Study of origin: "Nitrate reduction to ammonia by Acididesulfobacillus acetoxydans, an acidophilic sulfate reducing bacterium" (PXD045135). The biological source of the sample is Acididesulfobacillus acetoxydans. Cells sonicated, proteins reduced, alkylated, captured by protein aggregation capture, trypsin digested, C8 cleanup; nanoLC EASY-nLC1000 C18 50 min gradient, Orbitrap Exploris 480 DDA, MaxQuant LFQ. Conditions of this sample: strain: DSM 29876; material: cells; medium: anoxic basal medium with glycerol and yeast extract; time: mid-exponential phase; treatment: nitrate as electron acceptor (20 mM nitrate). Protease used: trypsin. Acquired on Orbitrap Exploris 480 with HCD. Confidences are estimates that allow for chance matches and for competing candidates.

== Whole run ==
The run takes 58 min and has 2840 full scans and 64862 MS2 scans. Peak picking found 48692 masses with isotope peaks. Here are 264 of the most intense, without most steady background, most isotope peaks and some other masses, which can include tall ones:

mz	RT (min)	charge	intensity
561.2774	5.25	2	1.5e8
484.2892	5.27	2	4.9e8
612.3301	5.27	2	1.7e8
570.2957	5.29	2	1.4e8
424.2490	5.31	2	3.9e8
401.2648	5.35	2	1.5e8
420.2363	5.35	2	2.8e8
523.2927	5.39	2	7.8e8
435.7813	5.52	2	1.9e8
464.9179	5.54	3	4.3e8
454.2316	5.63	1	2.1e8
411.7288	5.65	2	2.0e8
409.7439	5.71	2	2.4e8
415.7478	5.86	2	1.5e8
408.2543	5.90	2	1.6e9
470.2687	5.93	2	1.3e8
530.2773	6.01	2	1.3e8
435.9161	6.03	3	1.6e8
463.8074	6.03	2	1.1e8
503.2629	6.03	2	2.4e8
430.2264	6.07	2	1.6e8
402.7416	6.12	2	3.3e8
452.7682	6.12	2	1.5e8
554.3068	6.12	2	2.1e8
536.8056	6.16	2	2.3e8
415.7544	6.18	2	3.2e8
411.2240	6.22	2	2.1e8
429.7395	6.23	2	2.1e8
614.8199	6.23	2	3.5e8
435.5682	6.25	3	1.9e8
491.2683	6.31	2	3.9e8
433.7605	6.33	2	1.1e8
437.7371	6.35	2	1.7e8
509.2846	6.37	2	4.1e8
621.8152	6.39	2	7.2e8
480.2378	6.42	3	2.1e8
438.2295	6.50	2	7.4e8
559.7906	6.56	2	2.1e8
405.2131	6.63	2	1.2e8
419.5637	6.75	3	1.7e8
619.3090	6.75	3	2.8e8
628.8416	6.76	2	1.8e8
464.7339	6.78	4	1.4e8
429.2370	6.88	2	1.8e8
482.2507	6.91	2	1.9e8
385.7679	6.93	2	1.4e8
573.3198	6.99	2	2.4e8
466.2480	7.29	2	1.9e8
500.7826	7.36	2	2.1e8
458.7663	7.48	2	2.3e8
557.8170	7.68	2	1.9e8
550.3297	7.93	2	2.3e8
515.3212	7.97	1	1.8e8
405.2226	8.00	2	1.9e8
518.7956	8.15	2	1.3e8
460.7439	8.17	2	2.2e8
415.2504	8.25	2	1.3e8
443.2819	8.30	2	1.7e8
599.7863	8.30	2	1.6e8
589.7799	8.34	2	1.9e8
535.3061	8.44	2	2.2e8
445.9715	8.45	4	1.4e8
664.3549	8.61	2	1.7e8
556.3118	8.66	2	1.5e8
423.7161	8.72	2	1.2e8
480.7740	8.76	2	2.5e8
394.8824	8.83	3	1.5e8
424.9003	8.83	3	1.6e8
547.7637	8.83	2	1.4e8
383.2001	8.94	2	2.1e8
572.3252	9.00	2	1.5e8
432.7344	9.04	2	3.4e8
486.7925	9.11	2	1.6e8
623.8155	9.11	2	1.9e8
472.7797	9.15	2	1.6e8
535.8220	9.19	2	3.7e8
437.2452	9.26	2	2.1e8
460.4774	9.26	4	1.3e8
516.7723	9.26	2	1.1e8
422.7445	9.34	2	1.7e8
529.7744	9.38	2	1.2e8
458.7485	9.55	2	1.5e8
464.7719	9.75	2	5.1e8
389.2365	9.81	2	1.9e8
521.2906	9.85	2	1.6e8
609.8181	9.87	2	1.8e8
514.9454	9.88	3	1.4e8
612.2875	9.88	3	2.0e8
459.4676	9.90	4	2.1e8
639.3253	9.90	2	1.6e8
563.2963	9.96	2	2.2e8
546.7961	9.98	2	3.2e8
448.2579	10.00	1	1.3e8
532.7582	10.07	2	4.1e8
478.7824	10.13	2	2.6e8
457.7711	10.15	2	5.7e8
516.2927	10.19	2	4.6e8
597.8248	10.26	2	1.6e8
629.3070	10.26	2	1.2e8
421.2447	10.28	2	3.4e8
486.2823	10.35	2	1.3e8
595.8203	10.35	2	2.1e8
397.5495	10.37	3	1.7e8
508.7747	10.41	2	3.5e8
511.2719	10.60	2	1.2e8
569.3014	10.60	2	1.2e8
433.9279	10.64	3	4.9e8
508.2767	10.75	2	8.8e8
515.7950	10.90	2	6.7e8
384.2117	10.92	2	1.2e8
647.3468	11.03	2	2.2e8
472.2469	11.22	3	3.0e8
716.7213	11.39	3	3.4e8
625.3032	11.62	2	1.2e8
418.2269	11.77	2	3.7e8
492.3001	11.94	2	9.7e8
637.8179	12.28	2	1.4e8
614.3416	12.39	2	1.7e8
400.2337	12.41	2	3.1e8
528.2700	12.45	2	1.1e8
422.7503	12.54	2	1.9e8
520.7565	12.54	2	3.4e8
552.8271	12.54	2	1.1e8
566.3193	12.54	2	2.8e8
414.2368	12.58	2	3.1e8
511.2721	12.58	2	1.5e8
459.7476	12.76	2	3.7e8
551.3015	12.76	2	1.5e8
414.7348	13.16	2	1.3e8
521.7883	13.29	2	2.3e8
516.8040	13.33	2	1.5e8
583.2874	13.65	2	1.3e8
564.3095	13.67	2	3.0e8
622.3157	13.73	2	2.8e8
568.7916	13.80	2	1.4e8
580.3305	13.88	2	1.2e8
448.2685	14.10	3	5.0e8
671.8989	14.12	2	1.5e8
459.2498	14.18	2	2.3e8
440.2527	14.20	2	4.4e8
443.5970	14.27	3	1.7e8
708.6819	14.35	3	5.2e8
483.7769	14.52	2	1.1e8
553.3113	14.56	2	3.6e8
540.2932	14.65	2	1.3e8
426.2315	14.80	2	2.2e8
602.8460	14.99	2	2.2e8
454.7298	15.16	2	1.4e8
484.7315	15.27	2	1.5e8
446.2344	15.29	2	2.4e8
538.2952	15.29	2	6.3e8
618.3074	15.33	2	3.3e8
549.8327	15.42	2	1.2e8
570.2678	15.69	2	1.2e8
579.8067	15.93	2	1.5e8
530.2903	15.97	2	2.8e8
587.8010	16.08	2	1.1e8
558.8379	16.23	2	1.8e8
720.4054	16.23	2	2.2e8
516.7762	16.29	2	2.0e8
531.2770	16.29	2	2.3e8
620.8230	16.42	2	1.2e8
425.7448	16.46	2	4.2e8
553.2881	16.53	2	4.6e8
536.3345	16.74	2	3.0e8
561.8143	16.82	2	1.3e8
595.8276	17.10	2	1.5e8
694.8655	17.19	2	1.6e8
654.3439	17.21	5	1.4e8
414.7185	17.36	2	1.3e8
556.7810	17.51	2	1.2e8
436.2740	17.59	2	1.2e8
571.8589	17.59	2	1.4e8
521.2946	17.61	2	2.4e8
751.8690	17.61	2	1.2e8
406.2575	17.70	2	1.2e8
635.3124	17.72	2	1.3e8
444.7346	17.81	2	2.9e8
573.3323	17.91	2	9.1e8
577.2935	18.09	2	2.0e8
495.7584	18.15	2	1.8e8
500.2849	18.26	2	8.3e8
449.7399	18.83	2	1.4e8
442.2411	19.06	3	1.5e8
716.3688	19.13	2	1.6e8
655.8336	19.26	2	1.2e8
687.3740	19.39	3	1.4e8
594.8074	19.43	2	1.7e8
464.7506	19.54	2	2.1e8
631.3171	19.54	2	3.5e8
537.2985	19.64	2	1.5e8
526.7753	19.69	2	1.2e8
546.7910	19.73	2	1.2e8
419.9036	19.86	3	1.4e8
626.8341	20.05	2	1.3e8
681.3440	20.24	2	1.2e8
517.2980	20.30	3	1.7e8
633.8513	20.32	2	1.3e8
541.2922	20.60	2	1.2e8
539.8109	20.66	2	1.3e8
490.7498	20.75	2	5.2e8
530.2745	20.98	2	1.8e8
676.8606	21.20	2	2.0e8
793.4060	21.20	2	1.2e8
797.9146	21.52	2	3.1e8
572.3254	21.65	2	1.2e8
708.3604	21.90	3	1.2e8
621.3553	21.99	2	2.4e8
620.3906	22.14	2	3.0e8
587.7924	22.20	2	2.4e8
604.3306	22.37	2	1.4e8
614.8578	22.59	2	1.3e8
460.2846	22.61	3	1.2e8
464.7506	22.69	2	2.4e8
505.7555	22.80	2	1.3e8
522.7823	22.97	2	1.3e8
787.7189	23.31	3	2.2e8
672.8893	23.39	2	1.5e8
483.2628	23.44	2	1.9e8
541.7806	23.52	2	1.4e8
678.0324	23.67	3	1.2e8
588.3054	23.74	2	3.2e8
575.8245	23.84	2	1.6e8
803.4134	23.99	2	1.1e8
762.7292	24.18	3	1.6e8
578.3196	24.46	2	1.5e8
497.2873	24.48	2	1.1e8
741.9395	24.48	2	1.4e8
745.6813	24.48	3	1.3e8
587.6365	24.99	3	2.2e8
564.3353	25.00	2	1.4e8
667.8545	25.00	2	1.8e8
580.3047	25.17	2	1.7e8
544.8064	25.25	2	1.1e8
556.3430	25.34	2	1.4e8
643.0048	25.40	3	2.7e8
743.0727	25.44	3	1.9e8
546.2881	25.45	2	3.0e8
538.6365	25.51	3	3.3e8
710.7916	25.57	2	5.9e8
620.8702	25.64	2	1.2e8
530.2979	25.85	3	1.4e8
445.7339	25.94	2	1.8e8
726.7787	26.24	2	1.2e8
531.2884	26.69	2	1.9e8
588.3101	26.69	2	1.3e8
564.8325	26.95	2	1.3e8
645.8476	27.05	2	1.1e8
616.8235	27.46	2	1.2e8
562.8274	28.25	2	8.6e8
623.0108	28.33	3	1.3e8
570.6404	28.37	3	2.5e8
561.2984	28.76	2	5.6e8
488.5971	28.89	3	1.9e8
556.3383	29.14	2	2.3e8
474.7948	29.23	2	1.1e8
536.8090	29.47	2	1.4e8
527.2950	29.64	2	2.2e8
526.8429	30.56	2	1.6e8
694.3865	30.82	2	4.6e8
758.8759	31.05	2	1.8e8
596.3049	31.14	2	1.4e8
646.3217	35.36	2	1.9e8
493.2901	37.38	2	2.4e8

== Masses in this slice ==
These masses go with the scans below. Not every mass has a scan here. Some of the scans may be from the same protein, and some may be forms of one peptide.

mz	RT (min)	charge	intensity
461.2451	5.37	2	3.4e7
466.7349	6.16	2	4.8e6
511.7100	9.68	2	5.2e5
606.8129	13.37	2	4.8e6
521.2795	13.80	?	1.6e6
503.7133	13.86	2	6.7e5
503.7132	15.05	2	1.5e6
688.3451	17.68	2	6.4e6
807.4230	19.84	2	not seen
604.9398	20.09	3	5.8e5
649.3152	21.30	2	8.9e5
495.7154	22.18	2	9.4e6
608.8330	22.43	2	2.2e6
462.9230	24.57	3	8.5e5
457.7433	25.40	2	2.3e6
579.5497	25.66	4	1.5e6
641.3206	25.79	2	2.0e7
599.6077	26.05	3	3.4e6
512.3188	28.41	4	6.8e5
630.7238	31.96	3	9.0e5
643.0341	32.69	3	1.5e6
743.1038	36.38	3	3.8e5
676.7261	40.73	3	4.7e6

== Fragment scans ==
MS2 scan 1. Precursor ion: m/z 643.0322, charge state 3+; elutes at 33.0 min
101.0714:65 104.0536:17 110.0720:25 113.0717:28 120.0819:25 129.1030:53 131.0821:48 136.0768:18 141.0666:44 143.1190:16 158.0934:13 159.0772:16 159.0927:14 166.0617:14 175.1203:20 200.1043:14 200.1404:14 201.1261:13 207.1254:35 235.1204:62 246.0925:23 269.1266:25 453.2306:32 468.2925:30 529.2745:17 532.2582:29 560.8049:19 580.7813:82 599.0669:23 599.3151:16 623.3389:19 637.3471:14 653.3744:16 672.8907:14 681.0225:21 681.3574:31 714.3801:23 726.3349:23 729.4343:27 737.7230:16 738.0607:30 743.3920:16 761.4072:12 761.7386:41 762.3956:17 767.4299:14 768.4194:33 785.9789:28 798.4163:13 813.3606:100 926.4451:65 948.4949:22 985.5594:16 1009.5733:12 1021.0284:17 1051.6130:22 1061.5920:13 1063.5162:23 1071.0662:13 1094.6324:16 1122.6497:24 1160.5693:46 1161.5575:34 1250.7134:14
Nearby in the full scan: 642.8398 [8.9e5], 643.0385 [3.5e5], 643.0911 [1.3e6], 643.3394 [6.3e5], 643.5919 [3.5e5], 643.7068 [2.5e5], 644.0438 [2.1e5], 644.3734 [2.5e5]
Proposed sequence: SWVHLPEVLVNGQPVPR
Posterior probability: 90%
Interpreted peaks: Q immonium = 101.07 | H immonium = 110.07 | y1-NH3 = 158.09 | W immonium = 159.09 | y1 = 175.12 | y4 = 468.29 | b5 = 623.34 | p-NH3+++ = 637.35 | y6 = 653.37 | y7 = 767.43 | b8 = 948.49 | b9 = 1061.59

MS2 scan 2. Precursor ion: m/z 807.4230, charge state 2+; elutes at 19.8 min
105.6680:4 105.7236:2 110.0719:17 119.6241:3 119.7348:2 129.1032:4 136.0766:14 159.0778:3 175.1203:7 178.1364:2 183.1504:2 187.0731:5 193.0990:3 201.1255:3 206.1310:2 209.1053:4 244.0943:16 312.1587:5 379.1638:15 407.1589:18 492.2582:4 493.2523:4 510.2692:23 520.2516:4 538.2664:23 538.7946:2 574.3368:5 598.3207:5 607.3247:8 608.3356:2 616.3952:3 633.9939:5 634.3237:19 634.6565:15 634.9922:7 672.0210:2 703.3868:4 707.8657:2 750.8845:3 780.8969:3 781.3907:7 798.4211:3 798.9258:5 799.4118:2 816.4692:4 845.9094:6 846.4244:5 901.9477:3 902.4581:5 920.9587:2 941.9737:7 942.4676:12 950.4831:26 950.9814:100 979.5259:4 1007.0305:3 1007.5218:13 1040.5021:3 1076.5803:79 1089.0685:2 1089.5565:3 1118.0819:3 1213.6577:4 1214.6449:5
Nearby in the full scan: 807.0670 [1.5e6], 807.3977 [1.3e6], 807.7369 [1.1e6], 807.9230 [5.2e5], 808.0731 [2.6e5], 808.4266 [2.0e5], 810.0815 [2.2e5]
Proposed sequence: LSEAHPYLEGIGTAR
Posterior probability: 99%
Interpreted peaks: H immonium = 110.07 | Y immonium = 136.08 | y1 = 175.12 | b2 = 201.13 | b3-H2O = 312.16 | a5 = 510.27 | b5-H2O = 520.25 | b5 = 538.27 | y10++ = 538.79 | y6 = 574.34 | y11-H2O++ = 598.32 | y11++ = 607.32 | b12++ = 634.32 | y7 = 703.39 | y14++ = 750.88 | p-H2O++ = 798.42 | p-H2O++ 13C = 798.93 | y8 = 816.47 | y9 = 979.53 | b9 = 1040.50 | y10 = 1076.58 | y11 = 1213.66

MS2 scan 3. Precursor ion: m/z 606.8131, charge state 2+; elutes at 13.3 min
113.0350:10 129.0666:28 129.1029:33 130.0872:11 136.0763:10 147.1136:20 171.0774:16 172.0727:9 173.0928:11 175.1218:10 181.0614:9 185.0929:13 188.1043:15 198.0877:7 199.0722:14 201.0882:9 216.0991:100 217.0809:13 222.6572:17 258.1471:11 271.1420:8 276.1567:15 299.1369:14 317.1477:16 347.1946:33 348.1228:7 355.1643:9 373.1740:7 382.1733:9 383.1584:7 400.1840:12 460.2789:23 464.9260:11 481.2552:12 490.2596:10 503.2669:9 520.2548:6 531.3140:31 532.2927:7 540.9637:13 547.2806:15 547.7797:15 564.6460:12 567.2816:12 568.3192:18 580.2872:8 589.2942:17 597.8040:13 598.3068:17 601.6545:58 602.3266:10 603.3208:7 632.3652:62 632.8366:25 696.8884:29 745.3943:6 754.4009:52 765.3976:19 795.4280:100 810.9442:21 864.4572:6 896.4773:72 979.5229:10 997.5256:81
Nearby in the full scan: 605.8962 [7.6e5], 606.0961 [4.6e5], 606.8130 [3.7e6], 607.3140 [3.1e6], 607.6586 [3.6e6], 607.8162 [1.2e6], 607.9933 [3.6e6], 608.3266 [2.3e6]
Proposed sequence: TNTTYTALAEK
Posterior probability: 99%
Interpreted peaks: y1-H2O = 129.10 | y1-NH3 = 130.09 | Y immonium = 136.08 | y1 = 147.11 | int TA = 173.09 | a2 = 188.10 | b2-H2O = 198.09 | b2-NH3 = 199.07 | int AE = 201.09 | b2 = 216.10 | y2-H2O = 258.15 | y2 = 276.16 | b3-H2O = 299.14 | b3 = 317.15 | y3 = 347.19 | b4-H2O = 400.18 | y4 = 460.28 | y9-H2O++ = 490.26 | y5 = 531.31 | y10-H2O++ = 547.28 | y10-NH3++ = 547.78 | p-H2O++ = 597.80 | p-H2O++ 13C = 598.31 | y6 = 632.37 | y7 = 795.43 | y8 = 896.48 | y9-H2O = 979.52 | y9 = 997.53

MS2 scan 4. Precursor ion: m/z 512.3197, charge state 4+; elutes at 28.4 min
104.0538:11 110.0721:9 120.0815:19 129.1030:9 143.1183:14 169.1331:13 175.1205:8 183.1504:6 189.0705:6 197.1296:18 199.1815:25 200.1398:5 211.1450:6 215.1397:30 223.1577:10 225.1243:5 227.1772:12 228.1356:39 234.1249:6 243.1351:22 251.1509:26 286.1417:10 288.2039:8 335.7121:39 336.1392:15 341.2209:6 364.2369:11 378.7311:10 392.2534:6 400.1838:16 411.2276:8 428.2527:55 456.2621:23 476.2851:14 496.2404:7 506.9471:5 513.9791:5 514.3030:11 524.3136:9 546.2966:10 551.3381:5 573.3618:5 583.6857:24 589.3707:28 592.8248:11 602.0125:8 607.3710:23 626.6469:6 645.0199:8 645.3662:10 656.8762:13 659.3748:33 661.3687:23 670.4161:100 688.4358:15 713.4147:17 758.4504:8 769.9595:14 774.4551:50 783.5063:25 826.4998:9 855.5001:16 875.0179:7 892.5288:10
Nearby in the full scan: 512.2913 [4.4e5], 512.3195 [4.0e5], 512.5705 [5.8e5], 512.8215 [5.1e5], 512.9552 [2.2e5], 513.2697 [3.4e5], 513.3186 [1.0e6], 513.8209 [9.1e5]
Proposed sequence: IIAPLLLKADLEPQTVRR
Posterior probability: 99%
Interpreted peaks: y1 = 175.12 | a2 = 199.18 | b2 = 227.18 | y6++ = 378.73 | y4-NH3 = 514.30 | y14+++ = 551.34 | y15+++ = 583.69 | y10++ = 592.82 | y16+++ = 607.37 | y11++ = 656.88 | y12++ = 713.41 | y13++ = 769.96 | y14++ = 826.50 | y15++ = 875.02
Probably co-isolated: MGFVIITSR, charge 2, m/z 512.29; its peaks: b2 = 189.07 | b3 = 336.14 | y4 = 476.29 | y5 = 589.37 | y6 = 688.44 | y8 = 892.53

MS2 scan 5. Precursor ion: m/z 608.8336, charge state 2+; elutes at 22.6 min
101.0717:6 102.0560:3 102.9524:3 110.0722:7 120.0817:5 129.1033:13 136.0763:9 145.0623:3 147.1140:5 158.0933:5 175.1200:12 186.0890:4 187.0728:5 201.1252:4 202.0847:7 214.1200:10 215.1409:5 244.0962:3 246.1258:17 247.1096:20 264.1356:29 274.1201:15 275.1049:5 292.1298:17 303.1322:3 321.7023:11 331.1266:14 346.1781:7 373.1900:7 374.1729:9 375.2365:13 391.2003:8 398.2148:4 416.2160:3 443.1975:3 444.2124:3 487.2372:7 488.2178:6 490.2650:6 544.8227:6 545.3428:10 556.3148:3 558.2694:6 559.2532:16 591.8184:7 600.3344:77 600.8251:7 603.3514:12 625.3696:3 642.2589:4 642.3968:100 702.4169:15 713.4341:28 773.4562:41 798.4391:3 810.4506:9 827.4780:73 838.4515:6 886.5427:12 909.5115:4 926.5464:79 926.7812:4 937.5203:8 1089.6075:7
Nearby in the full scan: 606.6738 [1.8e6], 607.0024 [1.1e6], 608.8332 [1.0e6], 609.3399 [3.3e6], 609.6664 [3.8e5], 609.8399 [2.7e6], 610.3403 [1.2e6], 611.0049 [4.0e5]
Proposed sequence: SGGEIAVIDTVR
Posterior probability: 99%
Interpreted peaks: E immonium = 102.06 | b2 = 145.06 | y1-NH3 = 158.09 | y1 = 175.12 | b3 = 202.08 | a4 = 303.13 | b4 = 331.13 | y3 = 375.24 | a5 = 416.22 | b5 = 444.21 | y4 = 490.27 | y11-H2O++ = 556.31 | y5 = 603.35 | y6 = 702.42 | y7 = 773.46 | y8 = 886.54
Probably co-isolated: QYVNAPGLSLR, charge 2, m/z 609.34; its peaks: b2 = 292.13 | b3 = 391.20 | y5 = 545.34 | y6 = 642.40 | y7 = 713.43 | y8 = 827.48 | y9 = 926.55 | y10 = 1089.61

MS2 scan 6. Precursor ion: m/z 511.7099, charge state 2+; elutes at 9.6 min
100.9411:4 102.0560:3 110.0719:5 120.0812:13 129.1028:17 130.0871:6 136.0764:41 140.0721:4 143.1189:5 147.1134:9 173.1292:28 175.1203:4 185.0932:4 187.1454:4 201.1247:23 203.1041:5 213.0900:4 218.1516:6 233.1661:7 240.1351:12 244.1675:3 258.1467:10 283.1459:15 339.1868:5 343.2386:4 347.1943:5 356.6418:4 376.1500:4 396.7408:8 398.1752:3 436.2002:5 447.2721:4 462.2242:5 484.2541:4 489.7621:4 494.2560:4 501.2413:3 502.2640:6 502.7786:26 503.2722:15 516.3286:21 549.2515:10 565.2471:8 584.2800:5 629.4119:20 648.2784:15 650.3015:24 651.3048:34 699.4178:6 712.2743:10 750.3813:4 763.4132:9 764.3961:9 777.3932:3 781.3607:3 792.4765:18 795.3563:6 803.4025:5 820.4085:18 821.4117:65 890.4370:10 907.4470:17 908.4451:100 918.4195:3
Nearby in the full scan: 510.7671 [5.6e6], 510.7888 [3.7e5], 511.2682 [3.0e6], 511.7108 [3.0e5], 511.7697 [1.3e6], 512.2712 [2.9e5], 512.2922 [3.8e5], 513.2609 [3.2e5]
Proposed sequence: YFM[+15.9949]EGM[+15.9949]GR
Posterior probability: 90%
Interpreted peaks: E immonium = 102.06 | F immonium = 120.08 | Y immonium = 136.08 | y1 = 175.12 | a2 = 283.15 | y6++ = 356.64 | y4 = 436.20 | y5-CH4SO = 501.24 | y5 = 565.25 | y6-CH4SO = 648.28 | y6 = 712.27 | y7-CH4SO = 795.36
Probably co-isolated: ISGLTSDEAK, charge 2, m/z 510.77; its peaks: y1 = 147.11 | b2 = 201.12 | y2 = 218.15 | b3 = 258.15 | y3 = 347.19 | y4 = 462.22 | y5 = 549.25 | y6 = 650.30 | y8 = 820.41 | y9 = 907.45

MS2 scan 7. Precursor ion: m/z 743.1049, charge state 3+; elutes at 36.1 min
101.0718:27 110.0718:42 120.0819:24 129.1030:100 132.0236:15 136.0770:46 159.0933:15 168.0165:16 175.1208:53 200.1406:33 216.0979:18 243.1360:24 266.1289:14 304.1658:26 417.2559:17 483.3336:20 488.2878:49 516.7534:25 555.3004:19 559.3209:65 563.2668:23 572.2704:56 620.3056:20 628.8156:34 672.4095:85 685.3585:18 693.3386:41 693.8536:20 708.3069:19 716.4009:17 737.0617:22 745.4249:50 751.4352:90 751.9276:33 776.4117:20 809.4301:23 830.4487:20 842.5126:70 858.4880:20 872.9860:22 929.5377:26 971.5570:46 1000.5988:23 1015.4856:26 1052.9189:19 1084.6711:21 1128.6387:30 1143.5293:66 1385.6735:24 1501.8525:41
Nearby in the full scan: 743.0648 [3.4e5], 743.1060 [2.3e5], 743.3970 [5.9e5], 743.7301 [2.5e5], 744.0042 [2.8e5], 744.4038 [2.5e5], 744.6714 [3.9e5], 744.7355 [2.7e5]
Proposed sequence: AKIAVGSVPIYQAAIEAIEKR
Posterior probability: 90%
Interpreted peaks: Q immonium = 101.07 | Y immonium = 136.08 | y1 = 175.12 | b2 = 200.14 | b5 = 483.33 | y6 = 745.42 | y13++ = 751.44 | y7 = 858.49 | y16++ = 872.99 | y8 = 929.54 | y9 = 1000.60 | y10 = 1128.64 | y13 = 1501.85

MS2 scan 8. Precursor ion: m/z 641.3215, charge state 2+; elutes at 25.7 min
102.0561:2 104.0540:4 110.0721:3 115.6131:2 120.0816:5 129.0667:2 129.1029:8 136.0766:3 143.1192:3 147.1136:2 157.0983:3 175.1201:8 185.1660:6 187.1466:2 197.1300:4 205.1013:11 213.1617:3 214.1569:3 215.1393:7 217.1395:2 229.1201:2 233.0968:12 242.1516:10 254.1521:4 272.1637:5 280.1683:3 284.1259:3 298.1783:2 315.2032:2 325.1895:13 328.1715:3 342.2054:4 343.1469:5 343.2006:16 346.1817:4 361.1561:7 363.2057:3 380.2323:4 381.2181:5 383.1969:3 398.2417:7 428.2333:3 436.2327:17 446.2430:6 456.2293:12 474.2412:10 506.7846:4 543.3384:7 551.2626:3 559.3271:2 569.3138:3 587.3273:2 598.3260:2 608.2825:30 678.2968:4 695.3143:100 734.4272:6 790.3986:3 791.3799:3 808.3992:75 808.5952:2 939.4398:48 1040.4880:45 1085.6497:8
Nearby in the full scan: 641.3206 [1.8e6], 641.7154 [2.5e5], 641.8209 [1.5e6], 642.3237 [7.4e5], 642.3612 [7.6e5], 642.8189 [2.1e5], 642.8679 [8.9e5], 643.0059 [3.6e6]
Proposed sequence: AGITMISGDFNR
Posterior probability: 99%
Interpreted peaks: M immonium = 104.05 | F immonium = 120.08 | b2 = 129.07 | y1 = 175.12 | int IT-CO = 187.15 | int IT-H2O = 197.13 | int TM-CO = 205.10 | a3 = 214.16 | int IT = 215.14 | int TM = 233.10 | b3 = 242.15 | int GIT-H2O = 254.15 | int GIT = 272.16 | a4 = 315.20 | b4-H2O = 325.19 | int ITM-H2O = 328.17 | b4 = 343.20 | int ITM = 346.18 | y3 = 436.23 | a5 = 446.24 | b5-H2O = 456.23 | b5 = 474.24 | y4 = 551.26 | a6 = 559.33 | b6-H2O = 569.31 | b6 = 587.33 | y5 = 608.28 | y6 = 695.31 | y7-NH3 = 791.38 | y7 = 808.40 | y8 = 939.44 | y9 = 1040.49

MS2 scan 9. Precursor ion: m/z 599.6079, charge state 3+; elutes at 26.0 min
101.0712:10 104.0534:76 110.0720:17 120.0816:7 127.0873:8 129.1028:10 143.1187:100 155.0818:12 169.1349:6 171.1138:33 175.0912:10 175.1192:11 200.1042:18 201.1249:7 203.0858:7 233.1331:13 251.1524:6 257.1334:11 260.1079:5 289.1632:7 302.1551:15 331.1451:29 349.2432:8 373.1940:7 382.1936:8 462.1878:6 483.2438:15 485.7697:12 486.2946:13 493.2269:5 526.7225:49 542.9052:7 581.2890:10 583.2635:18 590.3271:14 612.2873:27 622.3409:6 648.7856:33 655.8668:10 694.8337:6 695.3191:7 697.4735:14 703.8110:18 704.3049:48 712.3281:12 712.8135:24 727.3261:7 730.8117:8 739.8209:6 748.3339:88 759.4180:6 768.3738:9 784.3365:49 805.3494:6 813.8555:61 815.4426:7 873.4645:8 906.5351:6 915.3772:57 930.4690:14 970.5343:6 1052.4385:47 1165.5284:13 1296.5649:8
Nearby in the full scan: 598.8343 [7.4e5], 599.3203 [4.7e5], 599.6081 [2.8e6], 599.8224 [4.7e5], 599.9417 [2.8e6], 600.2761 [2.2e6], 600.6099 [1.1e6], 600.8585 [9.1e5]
Proposed sequence: GLMAQMLHMGDEGHNR
Posterior probability: 99%
Interpreted peaks: Q immonium = 101.07 | M immonium = 104.05 | H immonium = 110.07 | a2 = 143.12 | b2 = 171.11 | int MA-CO = 175.09 | y1 = 175.12 | int AQ = 200.10 | int MA = 203.09 | int LH = 251.15 | int QM = 260.11 | y2 = 289.16 | b3 = 302.16 | int MAQ = 331.15 | b4 = 373.19 | int MLH = 382.19 | int MAQM = 462.19 | y4 = 483.24 | y9++ = 526.72 | y14+++ = 542.91 | y10++ = 583.26 | y5 = 612.29 | y11++ = 648.79 | y12-H2O++ = 703.81 | y12-NH3++ = 704.30 | y12++ = 712.81 | y13-NH3++ = 739.82 | y13++ = 748.33 | y7 = 784.34 | y14++ = 813.86 | y8 = 915.38 | y9 = 1052.44 | y10 = 1165.53 | y11 = 1296.56

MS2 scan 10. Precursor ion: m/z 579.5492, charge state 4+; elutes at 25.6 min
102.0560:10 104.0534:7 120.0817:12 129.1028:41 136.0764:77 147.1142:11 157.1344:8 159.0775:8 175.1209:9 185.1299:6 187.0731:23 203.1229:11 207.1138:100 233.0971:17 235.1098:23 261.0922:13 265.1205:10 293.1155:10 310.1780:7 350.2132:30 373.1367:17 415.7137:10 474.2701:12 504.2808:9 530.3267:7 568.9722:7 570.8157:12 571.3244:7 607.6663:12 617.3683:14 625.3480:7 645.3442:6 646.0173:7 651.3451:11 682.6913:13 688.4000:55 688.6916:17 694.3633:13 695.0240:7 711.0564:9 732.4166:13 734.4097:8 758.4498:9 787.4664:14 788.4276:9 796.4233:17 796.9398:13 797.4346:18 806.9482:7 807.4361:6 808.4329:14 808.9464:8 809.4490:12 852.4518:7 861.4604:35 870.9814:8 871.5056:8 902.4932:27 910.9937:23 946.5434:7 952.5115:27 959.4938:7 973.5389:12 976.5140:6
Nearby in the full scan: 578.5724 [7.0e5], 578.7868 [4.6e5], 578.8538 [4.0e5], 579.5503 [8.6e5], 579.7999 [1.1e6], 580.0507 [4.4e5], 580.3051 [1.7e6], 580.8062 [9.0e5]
Proposed sequence: AYEMVEEAKQALGVDDKKYK
Posterior probability: 99%
Interpreted peaks: E immonium = 102.06 | M immonium = 104.05 | y1-H2O = 129.10 | Y immonium = 136.08 | y1 = 147.11 | int AL-CO = 157.13 | int AL = 185.13 | a2 = 207.11 | int EM-CO = 233.10 | b2 = 235.11 | int EM = 261.09 | int YE-CO = 265.12 | int YE = 293.12 | y2 = 310.18 | y16+++ = 607.67 | y17+++ = 651.35 | y18+++ = 694.36 | y13++ = 732.42 | y14-NH3++ = 788.43 | y6 = 796.42 | y14++ = 796.94 | y14++ 13C = 797.43 | y15-H2O++ = 852.45 | y15++ = 861.46 | y16++ = 910.99 | y8 = 952.51 | y17++ = 976.51
Probably co-isolated: DAADVAIESIR, charge 2, m/z 580.30; its peaks: y1 = 175.12 | b2 = 187.07 | b4 = 373.14 | y4 = 504.28 | y5 = 617.37 | y6 = 688.40 | y7 = 787.47 | y8 = 902.49 | y9 = 973.54

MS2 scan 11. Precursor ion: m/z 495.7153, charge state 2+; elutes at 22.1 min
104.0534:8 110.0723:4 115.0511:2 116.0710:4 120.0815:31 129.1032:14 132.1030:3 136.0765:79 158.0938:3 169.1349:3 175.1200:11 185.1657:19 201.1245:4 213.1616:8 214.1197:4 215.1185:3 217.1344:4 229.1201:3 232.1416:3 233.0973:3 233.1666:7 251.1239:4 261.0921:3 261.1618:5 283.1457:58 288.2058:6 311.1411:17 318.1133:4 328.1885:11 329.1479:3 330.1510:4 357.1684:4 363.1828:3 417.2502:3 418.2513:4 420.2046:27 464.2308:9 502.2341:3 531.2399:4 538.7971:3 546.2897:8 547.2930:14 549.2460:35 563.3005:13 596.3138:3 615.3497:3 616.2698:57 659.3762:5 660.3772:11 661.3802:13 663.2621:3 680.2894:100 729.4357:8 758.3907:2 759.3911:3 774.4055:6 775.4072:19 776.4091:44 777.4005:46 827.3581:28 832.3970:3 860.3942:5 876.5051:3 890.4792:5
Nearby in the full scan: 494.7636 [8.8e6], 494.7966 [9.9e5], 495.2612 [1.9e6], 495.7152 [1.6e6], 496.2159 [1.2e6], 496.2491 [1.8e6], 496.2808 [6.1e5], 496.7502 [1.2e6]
Proposed sequence: YFMEGMGR
Posterior probability: 99%
Interpreted peaks: M immonium = 104.05 | F immonium = 120.08 | Y immonium = 136.08 | y1-NH3 = 158.09 | y1 = 175.12 | y2 = 232.14 | int ME-CO = 233.10 | int ME = 261.09 | a2 = 283.15 | b2 = 311.14 | int MEG = 318.11 | y3 = 363.18 | y4 = 420.20 | y5-H2O = 531.24 | y5 = 549.25 | y6-NH3 = 663.26 | y6 = 680.29 | y7 = 827.36
Probably co-isolated: GGVDLEELR, charge 2, m/z 494.26; its peaks: b2 = 115.05 | b3 = 214.12 | y2 = 288.21 | b4 = 329.15 | y3 = 417.25 | y4 = 546.29 | y5 = 659.38 | y6 = 774.41

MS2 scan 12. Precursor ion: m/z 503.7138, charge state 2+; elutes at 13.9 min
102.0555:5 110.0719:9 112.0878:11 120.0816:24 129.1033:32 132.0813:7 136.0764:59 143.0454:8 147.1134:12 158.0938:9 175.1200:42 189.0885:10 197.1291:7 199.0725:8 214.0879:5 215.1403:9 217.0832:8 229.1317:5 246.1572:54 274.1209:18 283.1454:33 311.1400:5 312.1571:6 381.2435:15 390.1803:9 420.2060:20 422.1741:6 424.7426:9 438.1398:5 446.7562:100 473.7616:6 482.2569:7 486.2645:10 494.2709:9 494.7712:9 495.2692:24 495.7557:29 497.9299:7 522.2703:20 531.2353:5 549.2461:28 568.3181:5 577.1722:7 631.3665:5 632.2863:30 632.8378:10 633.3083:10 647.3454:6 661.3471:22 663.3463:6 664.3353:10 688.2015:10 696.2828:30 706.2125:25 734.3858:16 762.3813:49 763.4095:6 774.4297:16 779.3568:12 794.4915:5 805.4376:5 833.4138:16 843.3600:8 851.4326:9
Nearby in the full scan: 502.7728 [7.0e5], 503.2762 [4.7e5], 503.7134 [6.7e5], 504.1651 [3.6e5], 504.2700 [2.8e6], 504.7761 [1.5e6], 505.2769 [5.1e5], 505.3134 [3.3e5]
Relative to scan 6, this peptide measures about 15.99 Da lighter. Recurring here: scan 6's y1. Moved by the same mass: scan 6's y4 to 420.21, y5 to 549.25, y6 to 696.28.
Proposed sequence: YFM[+15.9949]EGMGR
Posterior probability: 99%
Interpreted peaks: E immonium = 102.06 | R-NH3 immonium = 112.09 | F immonium = 120.08 | Y immonium = 136.08 | y1-NH3 = 158.09 | y1 = 175.12 | a2 = 283.15 | b2 = 311.14 | y7-CH4SO++ = 390.18 | y4 = 420.21 | y7++ = 422.17 | y5-H2O = 531.24 | y5 = 549.25 | y6-CH4SO = 632.29 | y6 = 696.28 | y7-CH4SO = 779.36 | y7 = 843.36

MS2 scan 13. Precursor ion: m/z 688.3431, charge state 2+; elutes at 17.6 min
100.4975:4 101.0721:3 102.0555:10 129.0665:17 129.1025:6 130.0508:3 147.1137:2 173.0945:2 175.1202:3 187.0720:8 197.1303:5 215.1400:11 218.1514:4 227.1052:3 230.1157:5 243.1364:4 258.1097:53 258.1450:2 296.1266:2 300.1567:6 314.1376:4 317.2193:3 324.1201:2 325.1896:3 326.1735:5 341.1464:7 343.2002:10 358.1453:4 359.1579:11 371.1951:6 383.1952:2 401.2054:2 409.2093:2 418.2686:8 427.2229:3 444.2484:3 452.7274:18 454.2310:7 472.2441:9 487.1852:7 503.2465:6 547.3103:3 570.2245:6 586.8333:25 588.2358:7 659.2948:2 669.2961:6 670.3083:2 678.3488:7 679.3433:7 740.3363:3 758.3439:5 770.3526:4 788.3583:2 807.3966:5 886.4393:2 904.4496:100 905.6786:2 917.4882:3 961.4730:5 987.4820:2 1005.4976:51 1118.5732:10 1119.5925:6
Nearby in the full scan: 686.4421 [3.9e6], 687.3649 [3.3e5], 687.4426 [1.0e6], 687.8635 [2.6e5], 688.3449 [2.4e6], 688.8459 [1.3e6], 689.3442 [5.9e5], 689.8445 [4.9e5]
Proposed sequence: AGEITPEMETVAK
Posterior probability: 99%
Interpreted peaks: a2 = 101.07 | E immonium = 102.06 | b2 = 129.07 | y1-H2O = 129.10 | y1 = 147.11 | int GE = 187.07 | int IT-H2O = 197.13 | int IT = 215.14 | y2 = 218.15 | int PE = 227.11 | a3 = 230.12 | int EI = 243.14 | b3 = 258.11 | int GEI = 300.16 | y3 = 317.22 | a4 = 343.20 | int PEM = 358.15 | b4 = 371.20 | int GEIT = 401.21 | y4 = 418.27 | a5 = 444.25 | y8++ = 452.73 | b5-H2O = 454.23 | b5 = 472.24 | int PEME = 487.19 | y9++ = 503.25 | y5 = 547.31 | int PEMET = 588.24 | y6 = 678.35 | p-H2O++ = 679.34 | y7 = 807.40 | y8-H2O = 886.44 | y8 = 904.45 | y9-H2O = 987.48 | y9 = 1005.50 | y10 = 1118.57

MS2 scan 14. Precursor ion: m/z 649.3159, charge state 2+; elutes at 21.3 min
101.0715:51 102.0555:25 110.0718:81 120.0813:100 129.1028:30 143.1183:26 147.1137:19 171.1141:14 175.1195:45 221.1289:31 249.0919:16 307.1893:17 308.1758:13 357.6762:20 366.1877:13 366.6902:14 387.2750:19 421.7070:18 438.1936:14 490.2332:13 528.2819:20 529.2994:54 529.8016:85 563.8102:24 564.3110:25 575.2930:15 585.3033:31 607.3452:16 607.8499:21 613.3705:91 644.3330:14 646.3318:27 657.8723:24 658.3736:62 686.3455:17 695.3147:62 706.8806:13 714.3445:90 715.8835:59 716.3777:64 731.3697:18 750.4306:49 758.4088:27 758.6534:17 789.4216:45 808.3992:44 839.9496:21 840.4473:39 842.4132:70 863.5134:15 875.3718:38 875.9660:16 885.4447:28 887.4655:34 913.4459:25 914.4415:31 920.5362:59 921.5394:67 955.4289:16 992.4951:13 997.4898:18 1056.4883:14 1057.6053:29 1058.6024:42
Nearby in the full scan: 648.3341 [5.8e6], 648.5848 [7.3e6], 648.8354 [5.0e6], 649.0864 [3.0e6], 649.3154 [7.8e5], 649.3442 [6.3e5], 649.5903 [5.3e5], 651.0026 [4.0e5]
Against scan 8, the neutral mass is about 15.99 Da heavier. The peaks in common include scan 8's y1, y6 and y7. Moved by the same mass: scan 8's b5 to 490.23, y8 to 955.43, y9 to 1056.49.
Proposed sequence: AGITM[+15.9949]ISGDFNR
Posterior probability: 90%
Interpreted peaks: a2 = 101.07 | F immonium = 120.08 | y1 = 175.12 | b5 = 490.23 | b6-H2O = 585.30 | y6 = 695.31 | y7 = 808.40 | y8 = 955.43 | y9 = 1056.49
Probably co-isolated: IREEGEQATFDTGVHGLHPELVR, charge 4, m/z 648.33; its peaks: y3 = 387.28 | b4 = 528.28 | y5 = 613.37 | b6 = 714.34 | y6 = 750.43 | y7 = 863.51 | b8 = 913.45 | y8 = 920.54

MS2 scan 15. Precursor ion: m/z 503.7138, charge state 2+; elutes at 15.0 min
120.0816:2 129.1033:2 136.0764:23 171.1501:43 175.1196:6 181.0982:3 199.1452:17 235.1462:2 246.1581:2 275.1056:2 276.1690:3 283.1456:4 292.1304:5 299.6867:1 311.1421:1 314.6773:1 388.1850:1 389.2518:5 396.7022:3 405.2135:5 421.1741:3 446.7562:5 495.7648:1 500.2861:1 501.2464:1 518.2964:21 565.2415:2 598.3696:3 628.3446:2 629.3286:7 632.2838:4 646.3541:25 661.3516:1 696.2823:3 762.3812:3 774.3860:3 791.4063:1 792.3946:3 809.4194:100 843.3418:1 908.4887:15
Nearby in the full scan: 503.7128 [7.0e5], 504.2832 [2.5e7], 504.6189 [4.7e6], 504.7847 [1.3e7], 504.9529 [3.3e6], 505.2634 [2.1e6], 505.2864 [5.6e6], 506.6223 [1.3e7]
Same precursor as scan 12. A modification may sit on another residue here, which would move the fragments between the two sites. Shared peaks include that scan's b2, y1 and y6.
Proposed sequence: YFMEGM[+15.9949]GR
Posterior probability: 80%
Other candidates: YFM[+15.9949]EGMGR (10%)
The peaks do not settle the modification site.
Interpreted peaks under the best match: F immonium = 120.08 | Y immonium = 136.08 | y1 = 175.12 | a2 = 283.15 | b2 = 311.14 | y5-CH4SO = 501.25 | y5 = 565.24 | y6-CH4SO = 632.28 | y6 = 696.28

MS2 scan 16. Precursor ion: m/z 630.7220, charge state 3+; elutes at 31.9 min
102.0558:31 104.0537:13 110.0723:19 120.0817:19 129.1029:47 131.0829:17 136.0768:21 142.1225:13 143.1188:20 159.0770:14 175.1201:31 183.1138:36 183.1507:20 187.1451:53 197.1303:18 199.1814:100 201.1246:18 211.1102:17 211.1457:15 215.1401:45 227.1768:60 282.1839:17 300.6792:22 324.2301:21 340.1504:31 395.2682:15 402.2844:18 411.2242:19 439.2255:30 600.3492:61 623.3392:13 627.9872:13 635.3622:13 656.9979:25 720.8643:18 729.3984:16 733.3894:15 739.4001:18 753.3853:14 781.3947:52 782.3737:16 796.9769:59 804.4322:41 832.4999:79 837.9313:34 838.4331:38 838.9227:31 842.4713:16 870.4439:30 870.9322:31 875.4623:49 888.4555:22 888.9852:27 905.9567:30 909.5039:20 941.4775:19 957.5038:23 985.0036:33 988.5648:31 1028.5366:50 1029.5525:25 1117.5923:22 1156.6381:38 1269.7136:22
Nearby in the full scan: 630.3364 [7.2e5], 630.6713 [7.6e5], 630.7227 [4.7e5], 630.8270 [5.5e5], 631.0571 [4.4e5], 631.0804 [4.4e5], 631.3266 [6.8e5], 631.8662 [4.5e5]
Compared with scan 4, this peptide measures about 156.11 Da lighter. The peaks in common include scan 4's b2 and y1. Moved by the same mass, divided by the ion's charge: scan 4's y6++ to 300.68 (y5++ here), y12++ to 635.36 (y11++ here), y15++ to 796.98 (y14++ here).
Proposed sequence: IIAPLLLKADLEPQTVR
Posterior probability: 99%
Interpreted peaks: E immonium = 102.06 | y1 = 175.12 | a2 = 199.18 | b2 = 227.18 | int IAP = 282.18 | y5++ = 300.68 | int PLL = 324.23 | b4 = 395.27 | y5 = 600.35 | y11++ = 635.36 | y6 = 729.40 | y14++ = 796.98 | y15++ = 832.50 | y7 = 842.47 | y8 = 957.50 | y9 = 1028.54 | y10 = 1156.64 | y11 = 1269.71
Probably co-isolated: ITLGGMAQELAASEDVRK, charge 3, m/z 630.33; its peaks: b2 = 215.14 | y3 = 402.28 | y6 = 733.39 | y8 = 875.46 | y10 = 1117.59

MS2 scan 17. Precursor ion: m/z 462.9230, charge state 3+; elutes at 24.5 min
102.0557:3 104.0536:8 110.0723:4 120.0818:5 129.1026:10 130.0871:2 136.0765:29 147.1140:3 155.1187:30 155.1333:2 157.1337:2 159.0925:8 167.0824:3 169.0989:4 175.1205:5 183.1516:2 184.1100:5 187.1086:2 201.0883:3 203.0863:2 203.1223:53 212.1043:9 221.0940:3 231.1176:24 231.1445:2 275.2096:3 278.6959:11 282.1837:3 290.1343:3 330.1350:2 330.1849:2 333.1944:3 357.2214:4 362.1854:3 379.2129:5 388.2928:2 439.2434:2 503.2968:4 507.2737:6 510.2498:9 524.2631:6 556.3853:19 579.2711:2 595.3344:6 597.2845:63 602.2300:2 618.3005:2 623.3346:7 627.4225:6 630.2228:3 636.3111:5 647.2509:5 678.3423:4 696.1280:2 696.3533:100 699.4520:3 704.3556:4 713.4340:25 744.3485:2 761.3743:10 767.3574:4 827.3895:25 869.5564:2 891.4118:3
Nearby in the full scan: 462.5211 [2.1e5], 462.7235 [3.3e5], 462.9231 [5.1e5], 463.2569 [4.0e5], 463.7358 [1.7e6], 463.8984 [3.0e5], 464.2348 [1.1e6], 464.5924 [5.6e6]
Proposed sequence: WMAEELAPALKK
Posterior probability: 90%
Interpreted peaks: E immonium = 102.06 | M immonium = 104.05 | y1-H2O = 129.10 | y1-NH3 = 130.09 | y1 = 147.11 | W immonium = 159.09 | y2 = 275.21 | y5++ = 278.70 | a2 = 290.13 | y3 = 388.29 | y5 = 556.39 | y6 = 627.42 | b5 = 647.25 | y8 = 869.56
Probably co-isolated: VMVSMFGR, charge 2, m/z 463.74; its peaks: y1 = 175.12 | b2 = 231.12 | b3 = 330.18 | y3 = 379.21 | y4 = 510.25 | y5 = 597.28 | y6 = 696.35 | y7 = 827.39

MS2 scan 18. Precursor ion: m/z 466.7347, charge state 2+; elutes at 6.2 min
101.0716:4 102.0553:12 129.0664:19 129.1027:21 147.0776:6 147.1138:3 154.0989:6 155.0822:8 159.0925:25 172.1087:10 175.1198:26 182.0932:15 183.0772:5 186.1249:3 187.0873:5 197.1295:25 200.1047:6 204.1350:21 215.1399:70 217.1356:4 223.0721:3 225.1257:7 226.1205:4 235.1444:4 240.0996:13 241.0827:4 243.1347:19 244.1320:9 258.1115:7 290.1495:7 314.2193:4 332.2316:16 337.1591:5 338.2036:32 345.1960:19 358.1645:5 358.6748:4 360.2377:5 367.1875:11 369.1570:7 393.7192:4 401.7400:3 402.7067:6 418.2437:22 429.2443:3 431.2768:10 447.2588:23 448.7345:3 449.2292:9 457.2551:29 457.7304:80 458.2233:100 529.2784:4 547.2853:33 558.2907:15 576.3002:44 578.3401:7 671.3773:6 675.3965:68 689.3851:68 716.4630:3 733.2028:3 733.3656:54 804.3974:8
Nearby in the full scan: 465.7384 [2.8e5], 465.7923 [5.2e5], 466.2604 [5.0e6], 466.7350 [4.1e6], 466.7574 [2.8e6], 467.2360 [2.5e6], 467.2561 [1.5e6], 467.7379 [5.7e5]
Proposed sequence: QAWEKDR
Posterior probability: 99%
Interpreted peaks: a1 = 101.07 | E immonium = 102.06 | W immonium = 159.09 | a2 = 172.11 | y1 = 175.12 | b2-H2O = 182.09 | b2-NH3 = 183.08 | b2 = 200.10 | y2 = 290.15 | y5-NH3++ = 358.67 | y5++ = 367.19 | b3-NH3 = 369.16 | y6++ = 402.71 | y3 = 418.24 | p-H2O++ = 457.73 | p-NH3++ = 458.22 | y4-H2O = 529.28 | y4 = 547.29 | y5 = 733.37 | y6 = 804.40
Probably co-isolated: EILEDKGK, charge 2, m/z 466.26; its peaks: y1 = 147.11 | y2 = 204.14 | b2 = 243.13 | y3 = 332.23 | y4 = 447.26 | y5 = 576.30 | y6 = 689.39

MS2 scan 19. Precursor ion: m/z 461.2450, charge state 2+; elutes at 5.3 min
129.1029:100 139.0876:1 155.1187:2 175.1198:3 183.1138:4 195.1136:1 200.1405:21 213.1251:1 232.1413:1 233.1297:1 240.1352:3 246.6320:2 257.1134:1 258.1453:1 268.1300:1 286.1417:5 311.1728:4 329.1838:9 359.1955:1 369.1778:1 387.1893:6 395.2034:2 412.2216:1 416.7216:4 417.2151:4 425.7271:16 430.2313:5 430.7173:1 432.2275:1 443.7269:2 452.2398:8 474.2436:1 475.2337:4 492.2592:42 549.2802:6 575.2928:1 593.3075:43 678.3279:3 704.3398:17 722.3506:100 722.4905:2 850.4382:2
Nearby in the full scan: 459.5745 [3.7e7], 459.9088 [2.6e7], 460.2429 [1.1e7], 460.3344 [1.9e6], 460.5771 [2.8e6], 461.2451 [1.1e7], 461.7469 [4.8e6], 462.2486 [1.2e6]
Proposed sequence: AKETPYGR
Posterior probability: 99%
Interpreted peaks: y1 = 175.12 | b2-NH3 = 183.11 | b2 = 200.14 | y2 = 232.14 | int KE-H2O = 240.14 | y4++ = 246.63 | int KE = 258.15 | b3-H2O = 311.17 | b3 = 329.18 | int KET = 359.20 | y3 = 395.20 | b4-H2O = 412.22 | y7-H2O++ = 416.72 | y7-NH3++ = 417.22 | y7++ = 425.73 | b4 = 430.23 | p-H2O++ = 452.24 | y4-NH3 = 475.23 | y4 = 492.26 | y5-H2O = 575.29 | y5 = 593.31 | y6-H2O = 704.34 | y6 = 722.35 | y7 = 850.44

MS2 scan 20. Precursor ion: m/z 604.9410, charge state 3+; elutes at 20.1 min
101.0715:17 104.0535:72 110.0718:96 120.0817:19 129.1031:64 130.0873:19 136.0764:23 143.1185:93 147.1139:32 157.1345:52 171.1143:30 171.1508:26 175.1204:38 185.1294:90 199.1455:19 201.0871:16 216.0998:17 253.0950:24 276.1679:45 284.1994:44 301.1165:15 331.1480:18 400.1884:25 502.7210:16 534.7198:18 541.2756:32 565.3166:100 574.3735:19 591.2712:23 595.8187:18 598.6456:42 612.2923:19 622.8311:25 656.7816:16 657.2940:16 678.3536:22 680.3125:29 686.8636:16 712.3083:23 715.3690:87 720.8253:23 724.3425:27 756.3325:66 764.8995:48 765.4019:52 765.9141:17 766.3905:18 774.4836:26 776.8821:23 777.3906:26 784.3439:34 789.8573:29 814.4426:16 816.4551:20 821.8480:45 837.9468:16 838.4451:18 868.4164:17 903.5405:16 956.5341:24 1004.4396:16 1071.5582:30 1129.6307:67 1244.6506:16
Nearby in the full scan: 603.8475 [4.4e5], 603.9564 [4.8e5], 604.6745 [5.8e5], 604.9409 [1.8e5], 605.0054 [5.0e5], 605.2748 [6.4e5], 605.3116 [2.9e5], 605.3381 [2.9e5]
Relative to scan 9, the neutral mass is about 16.00 Da heavier. Shared peaks include that scan's b2, y1, y5 and y7. Shifted by that mass, divided by the ion's charge: that scan's y9++ to 534.72, y10++ to 591.27, y11++ to 656.78, y12++ to 720.83, y13++ to 756.33.
Proposed sequence: GLMAQMLHM[+15.9949]GDEGHNR
Posterior probability: 98%
Interpreted peaks: Q immonium = 101.07 | M immonium = 104.05 | H immonium = 110.07 | a2 = 143.12 | b2 = 171.11 | y1 = 175.12 | int MAQ = 331.15 | y9-CH4SO++ = 502.72 | y9++ = 534.72 | y10++ = 591.27 | y5 = 612.29 | y11++ = 656.78 | y12-NH3++ = 712.31 | y12++ = 720.83 | y13++ = 756.33 | y7 = 784.34 | y14-CH4SO++ = 789.86 | y14++ = 821.85 | y9-CH4SO = 1004.44

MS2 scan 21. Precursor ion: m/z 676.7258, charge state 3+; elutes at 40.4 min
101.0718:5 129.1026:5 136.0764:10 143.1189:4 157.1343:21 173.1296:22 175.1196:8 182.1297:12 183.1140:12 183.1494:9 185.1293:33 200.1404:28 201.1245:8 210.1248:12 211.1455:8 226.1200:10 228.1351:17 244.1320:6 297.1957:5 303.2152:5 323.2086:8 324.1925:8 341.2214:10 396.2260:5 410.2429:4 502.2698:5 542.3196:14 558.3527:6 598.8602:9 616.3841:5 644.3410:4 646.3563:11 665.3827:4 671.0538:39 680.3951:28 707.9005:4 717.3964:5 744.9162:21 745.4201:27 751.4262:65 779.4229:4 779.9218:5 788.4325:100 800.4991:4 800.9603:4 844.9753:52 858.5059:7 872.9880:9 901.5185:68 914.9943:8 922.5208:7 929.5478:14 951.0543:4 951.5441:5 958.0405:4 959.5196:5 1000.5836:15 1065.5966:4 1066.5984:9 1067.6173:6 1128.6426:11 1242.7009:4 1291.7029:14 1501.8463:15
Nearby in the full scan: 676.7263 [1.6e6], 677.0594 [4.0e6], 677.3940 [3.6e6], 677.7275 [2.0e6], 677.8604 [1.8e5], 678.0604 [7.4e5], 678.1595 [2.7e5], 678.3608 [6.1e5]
Relative to scan 7, the neutral mass is about 199.14 Da lighter. Recurring here: that scan's y6, y7, y8, y9, y10, y13, y13++ and y16++.
Proposed sequence: IAVGSVPIYQAAIEAIEKR
Posterior probability: 99%
Interpreted peaks: Q immonium = 101.07 | Y immonium = 136.08 | a2 = 157.13 | y1 = 175.12 | b2 = 185.13 | int VGS-H2O = 226.12 | int AVG = 228.14 | int VGS = 244.13 | y2 = 303.22 | b4-H2O = 323.21 | b4 = 341.22 | b5-H2O = 410.24 | int PIYQ = 502.27 | y5 = 616.38 | int PIYQAA = 644.34 | y11++ = 646.36 | p-NH3+++ = 671.05 | y6 = 745.42 | y13++ = 751.43 | y14++ = 800.96 | y7 = 858.51 | y16++ = 872.99 | y17++ = 922.52 | y8 = 929.55 | y18++ = 958.04 | y9 = 1000.58 | y10 = 1128.64 | y11 = 1291.70 | y13 = 1501.85

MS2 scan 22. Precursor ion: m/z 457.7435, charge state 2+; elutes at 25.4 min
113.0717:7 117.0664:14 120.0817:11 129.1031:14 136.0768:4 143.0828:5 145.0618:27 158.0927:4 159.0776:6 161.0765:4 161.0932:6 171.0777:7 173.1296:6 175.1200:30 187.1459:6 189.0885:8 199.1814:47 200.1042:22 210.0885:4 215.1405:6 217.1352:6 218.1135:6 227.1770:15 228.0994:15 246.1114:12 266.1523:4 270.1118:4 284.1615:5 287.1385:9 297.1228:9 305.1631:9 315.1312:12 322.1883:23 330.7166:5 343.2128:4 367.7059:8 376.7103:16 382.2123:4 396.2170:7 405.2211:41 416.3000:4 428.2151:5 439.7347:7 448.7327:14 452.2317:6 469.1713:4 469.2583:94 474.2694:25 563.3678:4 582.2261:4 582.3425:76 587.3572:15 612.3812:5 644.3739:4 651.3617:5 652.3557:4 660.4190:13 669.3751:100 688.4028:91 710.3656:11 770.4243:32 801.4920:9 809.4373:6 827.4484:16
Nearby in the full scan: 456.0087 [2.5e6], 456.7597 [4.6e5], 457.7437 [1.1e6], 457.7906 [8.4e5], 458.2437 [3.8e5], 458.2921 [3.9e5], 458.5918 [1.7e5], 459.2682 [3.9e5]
Proposed sequence: SGTSLFFR
Posterior probability: 99%
Interpreted peaks: a2 = 117.07 | F immonium = 120.08 | b2 = 145.06 | y1-NH3 = 158.09 | int GT = 159.08 | int TS-CO = 161.09 | int TS-H2O = 171.08 | y1 = 175.12 | int TS = 189.09 | a3 = 218.11 | b3-H2O = 228.10 | b3 = 246.11 | y2-NH3 = 305.16 | b4-H2O = 315.13 | y2 = 322.19 | y6-H2O++ = 376.71 | y7-H2O++ = 405.22 | b5-H2O = 428.22 | p-H2O++ = 448.73 | y3-NH3 = 452.23 | y3 = 469.26 | y4 = 582.34 | y5-H2O = 651.36 | y5-NH3 = 652.36 | y5 = 669.38 | y6 = 770.42 | y7-H2O = 809.44 | y7 = 827.45
Probably co-isolated: LITLGLER, charge 2, m/z 457.79; its peaks: b2 = 227.18 | y4 = 474.27 | y5 = 587.36 | y6 = 688.40 | y7 = 801.49

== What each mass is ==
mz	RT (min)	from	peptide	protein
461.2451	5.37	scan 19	AKETPYGR	CRISPR type III-B/RAMP module-associated protein Cmr5 (A0A8S0WHN3)
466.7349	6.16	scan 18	QAWEKDR	Phosphomethylpyrimidine synthase (A0A8S0Y1Z0)
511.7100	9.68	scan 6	YFM[+15.9949]EGM[+15.9949]GR	Methylase involved in ubiquinone/menaquinone biosynthesis (A0A8S0XZV2)
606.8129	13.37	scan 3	TNTTYTALAEK	Methylase involved in ubiquinone/menaquinone biosynthesis (A0A8S0XZV2)
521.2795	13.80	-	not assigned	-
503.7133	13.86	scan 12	YFM[+15.9949]EGMGR	Methylase involved in ubiquinone/menaquinone biosynthesis (A0A8S0XZV2)
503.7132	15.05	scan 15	YFMEGM[+15.9949]GR (site uncertain)	Methylase involved in ubiquinone/menaquinone biosynthesis (A0A8S0XZV2)
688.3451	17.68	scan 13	AGEITPEMETVAK	Phosphomethylpyrimidine synthase (A0A8S0Y1Z0)
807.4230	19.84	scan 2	LSEAHPYLEGIGTAR	Succinyl-CoA synthetase, alpha subunit (A0A8S0XWC9)
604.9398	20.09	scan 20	GLMAQMLHM[+15.9949]GDEGHNR	Succinyl-CoA synthetase, alpha subunit (A0A8S0XWC9)
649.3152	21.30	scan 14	AGITM[+15.9949]ISGDFNR	Methylase involved in ubiquinone/menaquinone biosynthesis (A0A8S0XZV2)
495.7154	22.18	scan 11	YFMEGMGR	Methylase involved in ubiquinone/menaquinone biosynthesis (A0A8S0XZV2)
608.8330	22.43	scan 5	SGGEIAVIDTVR	Methylase involved in ubiquinone/menaquinone biosynthesis (A0A8S0XZV2)
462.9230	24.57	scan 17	WMAEELAPALKK	Succinyl-CoA synthetase, alpha subunit (A0A8S0XWC9)
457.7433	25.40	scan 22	SGTSLFFR	Succinyl-CoA synthetase, alpha subunit (A0A8S0XWC9)
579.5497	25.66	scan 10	AYEMVEEAKQALGVDDKKYK	CRISPR type III-B/RAMP module-associated protein Cmr5 (A0A8S0WHN3)
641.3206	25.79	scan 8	AGITMISGDFNR	Methylase involved in ubiquinone/menaquinone biosynthesis (A0A8S0XZV2)
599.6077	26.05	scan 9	GLMAQMLHMGDEGHNR	Succinyl-CoA synthetase, alpha subunit (A0A8S0XWC9)
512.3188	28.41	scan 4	IIAPLLLKADLEPQTVRR	Succinyl-CoA synthetase, alpha subunit (A0A8S0XWC9)
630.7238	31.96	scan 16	IIAPLLLKADLEPQTVR	Succinyl-CoA synthetase, alpha subunit (A0A8S0XWC9)
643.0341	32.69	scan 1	SWVHLPEVLVNGQPVPR	Methylase involved in ubiquinone/menaquinone biosynthesis (A0A8S0XZV2)
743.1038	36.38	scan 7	AKIAVGSVPIYQAAIEAIEKR	Phosphomethylpyrimidine synthase (A0A8S0Y1Z0)
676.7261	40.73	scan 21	IAVGSVPIYQAAIEAIEKR	Phosphomethylpyrimidine synthase (A0A8S0Y1Z0)

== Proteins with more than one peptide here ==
- Scans 1, 3, 5, 6, 8, 11, 12, 14 and 15: 5 peptides of Methylase involved in ubiquinone/menaquinone biosynthesis (DEACI_1738, A0A8S0XZV2). These scans cover residues 30-40, 100-116, 125-132, 195-206 and 243-254 of its 310 residues.
- Scans 2, 4, 9, 16, 17, 20 and 22: 6 peptides of Succinyl-CoA synthetase, alpha subunit (DEACI_1600, A0A8S0XWC9). These scans cover residues 72-86, 205-216, 228-243 and 246-271 of its 469 residues.
- Scans 7, 13, 18 and 21: 4 peptides of Phosphomethylpyrimidine synthase (DEACI_0775, A0A8S0Y1Z0). These scans cover residues 12-24, 117-137 and 367-373 of its 429 residues.
- Scans 10 and 19: 2 peptides of CRISPR type III-B/RAMP module-associated protein Cmr5 (DEACI_0429, A0A8S0WHN3). These scans cover residues 20-39 and 73-80 of its 142 residues.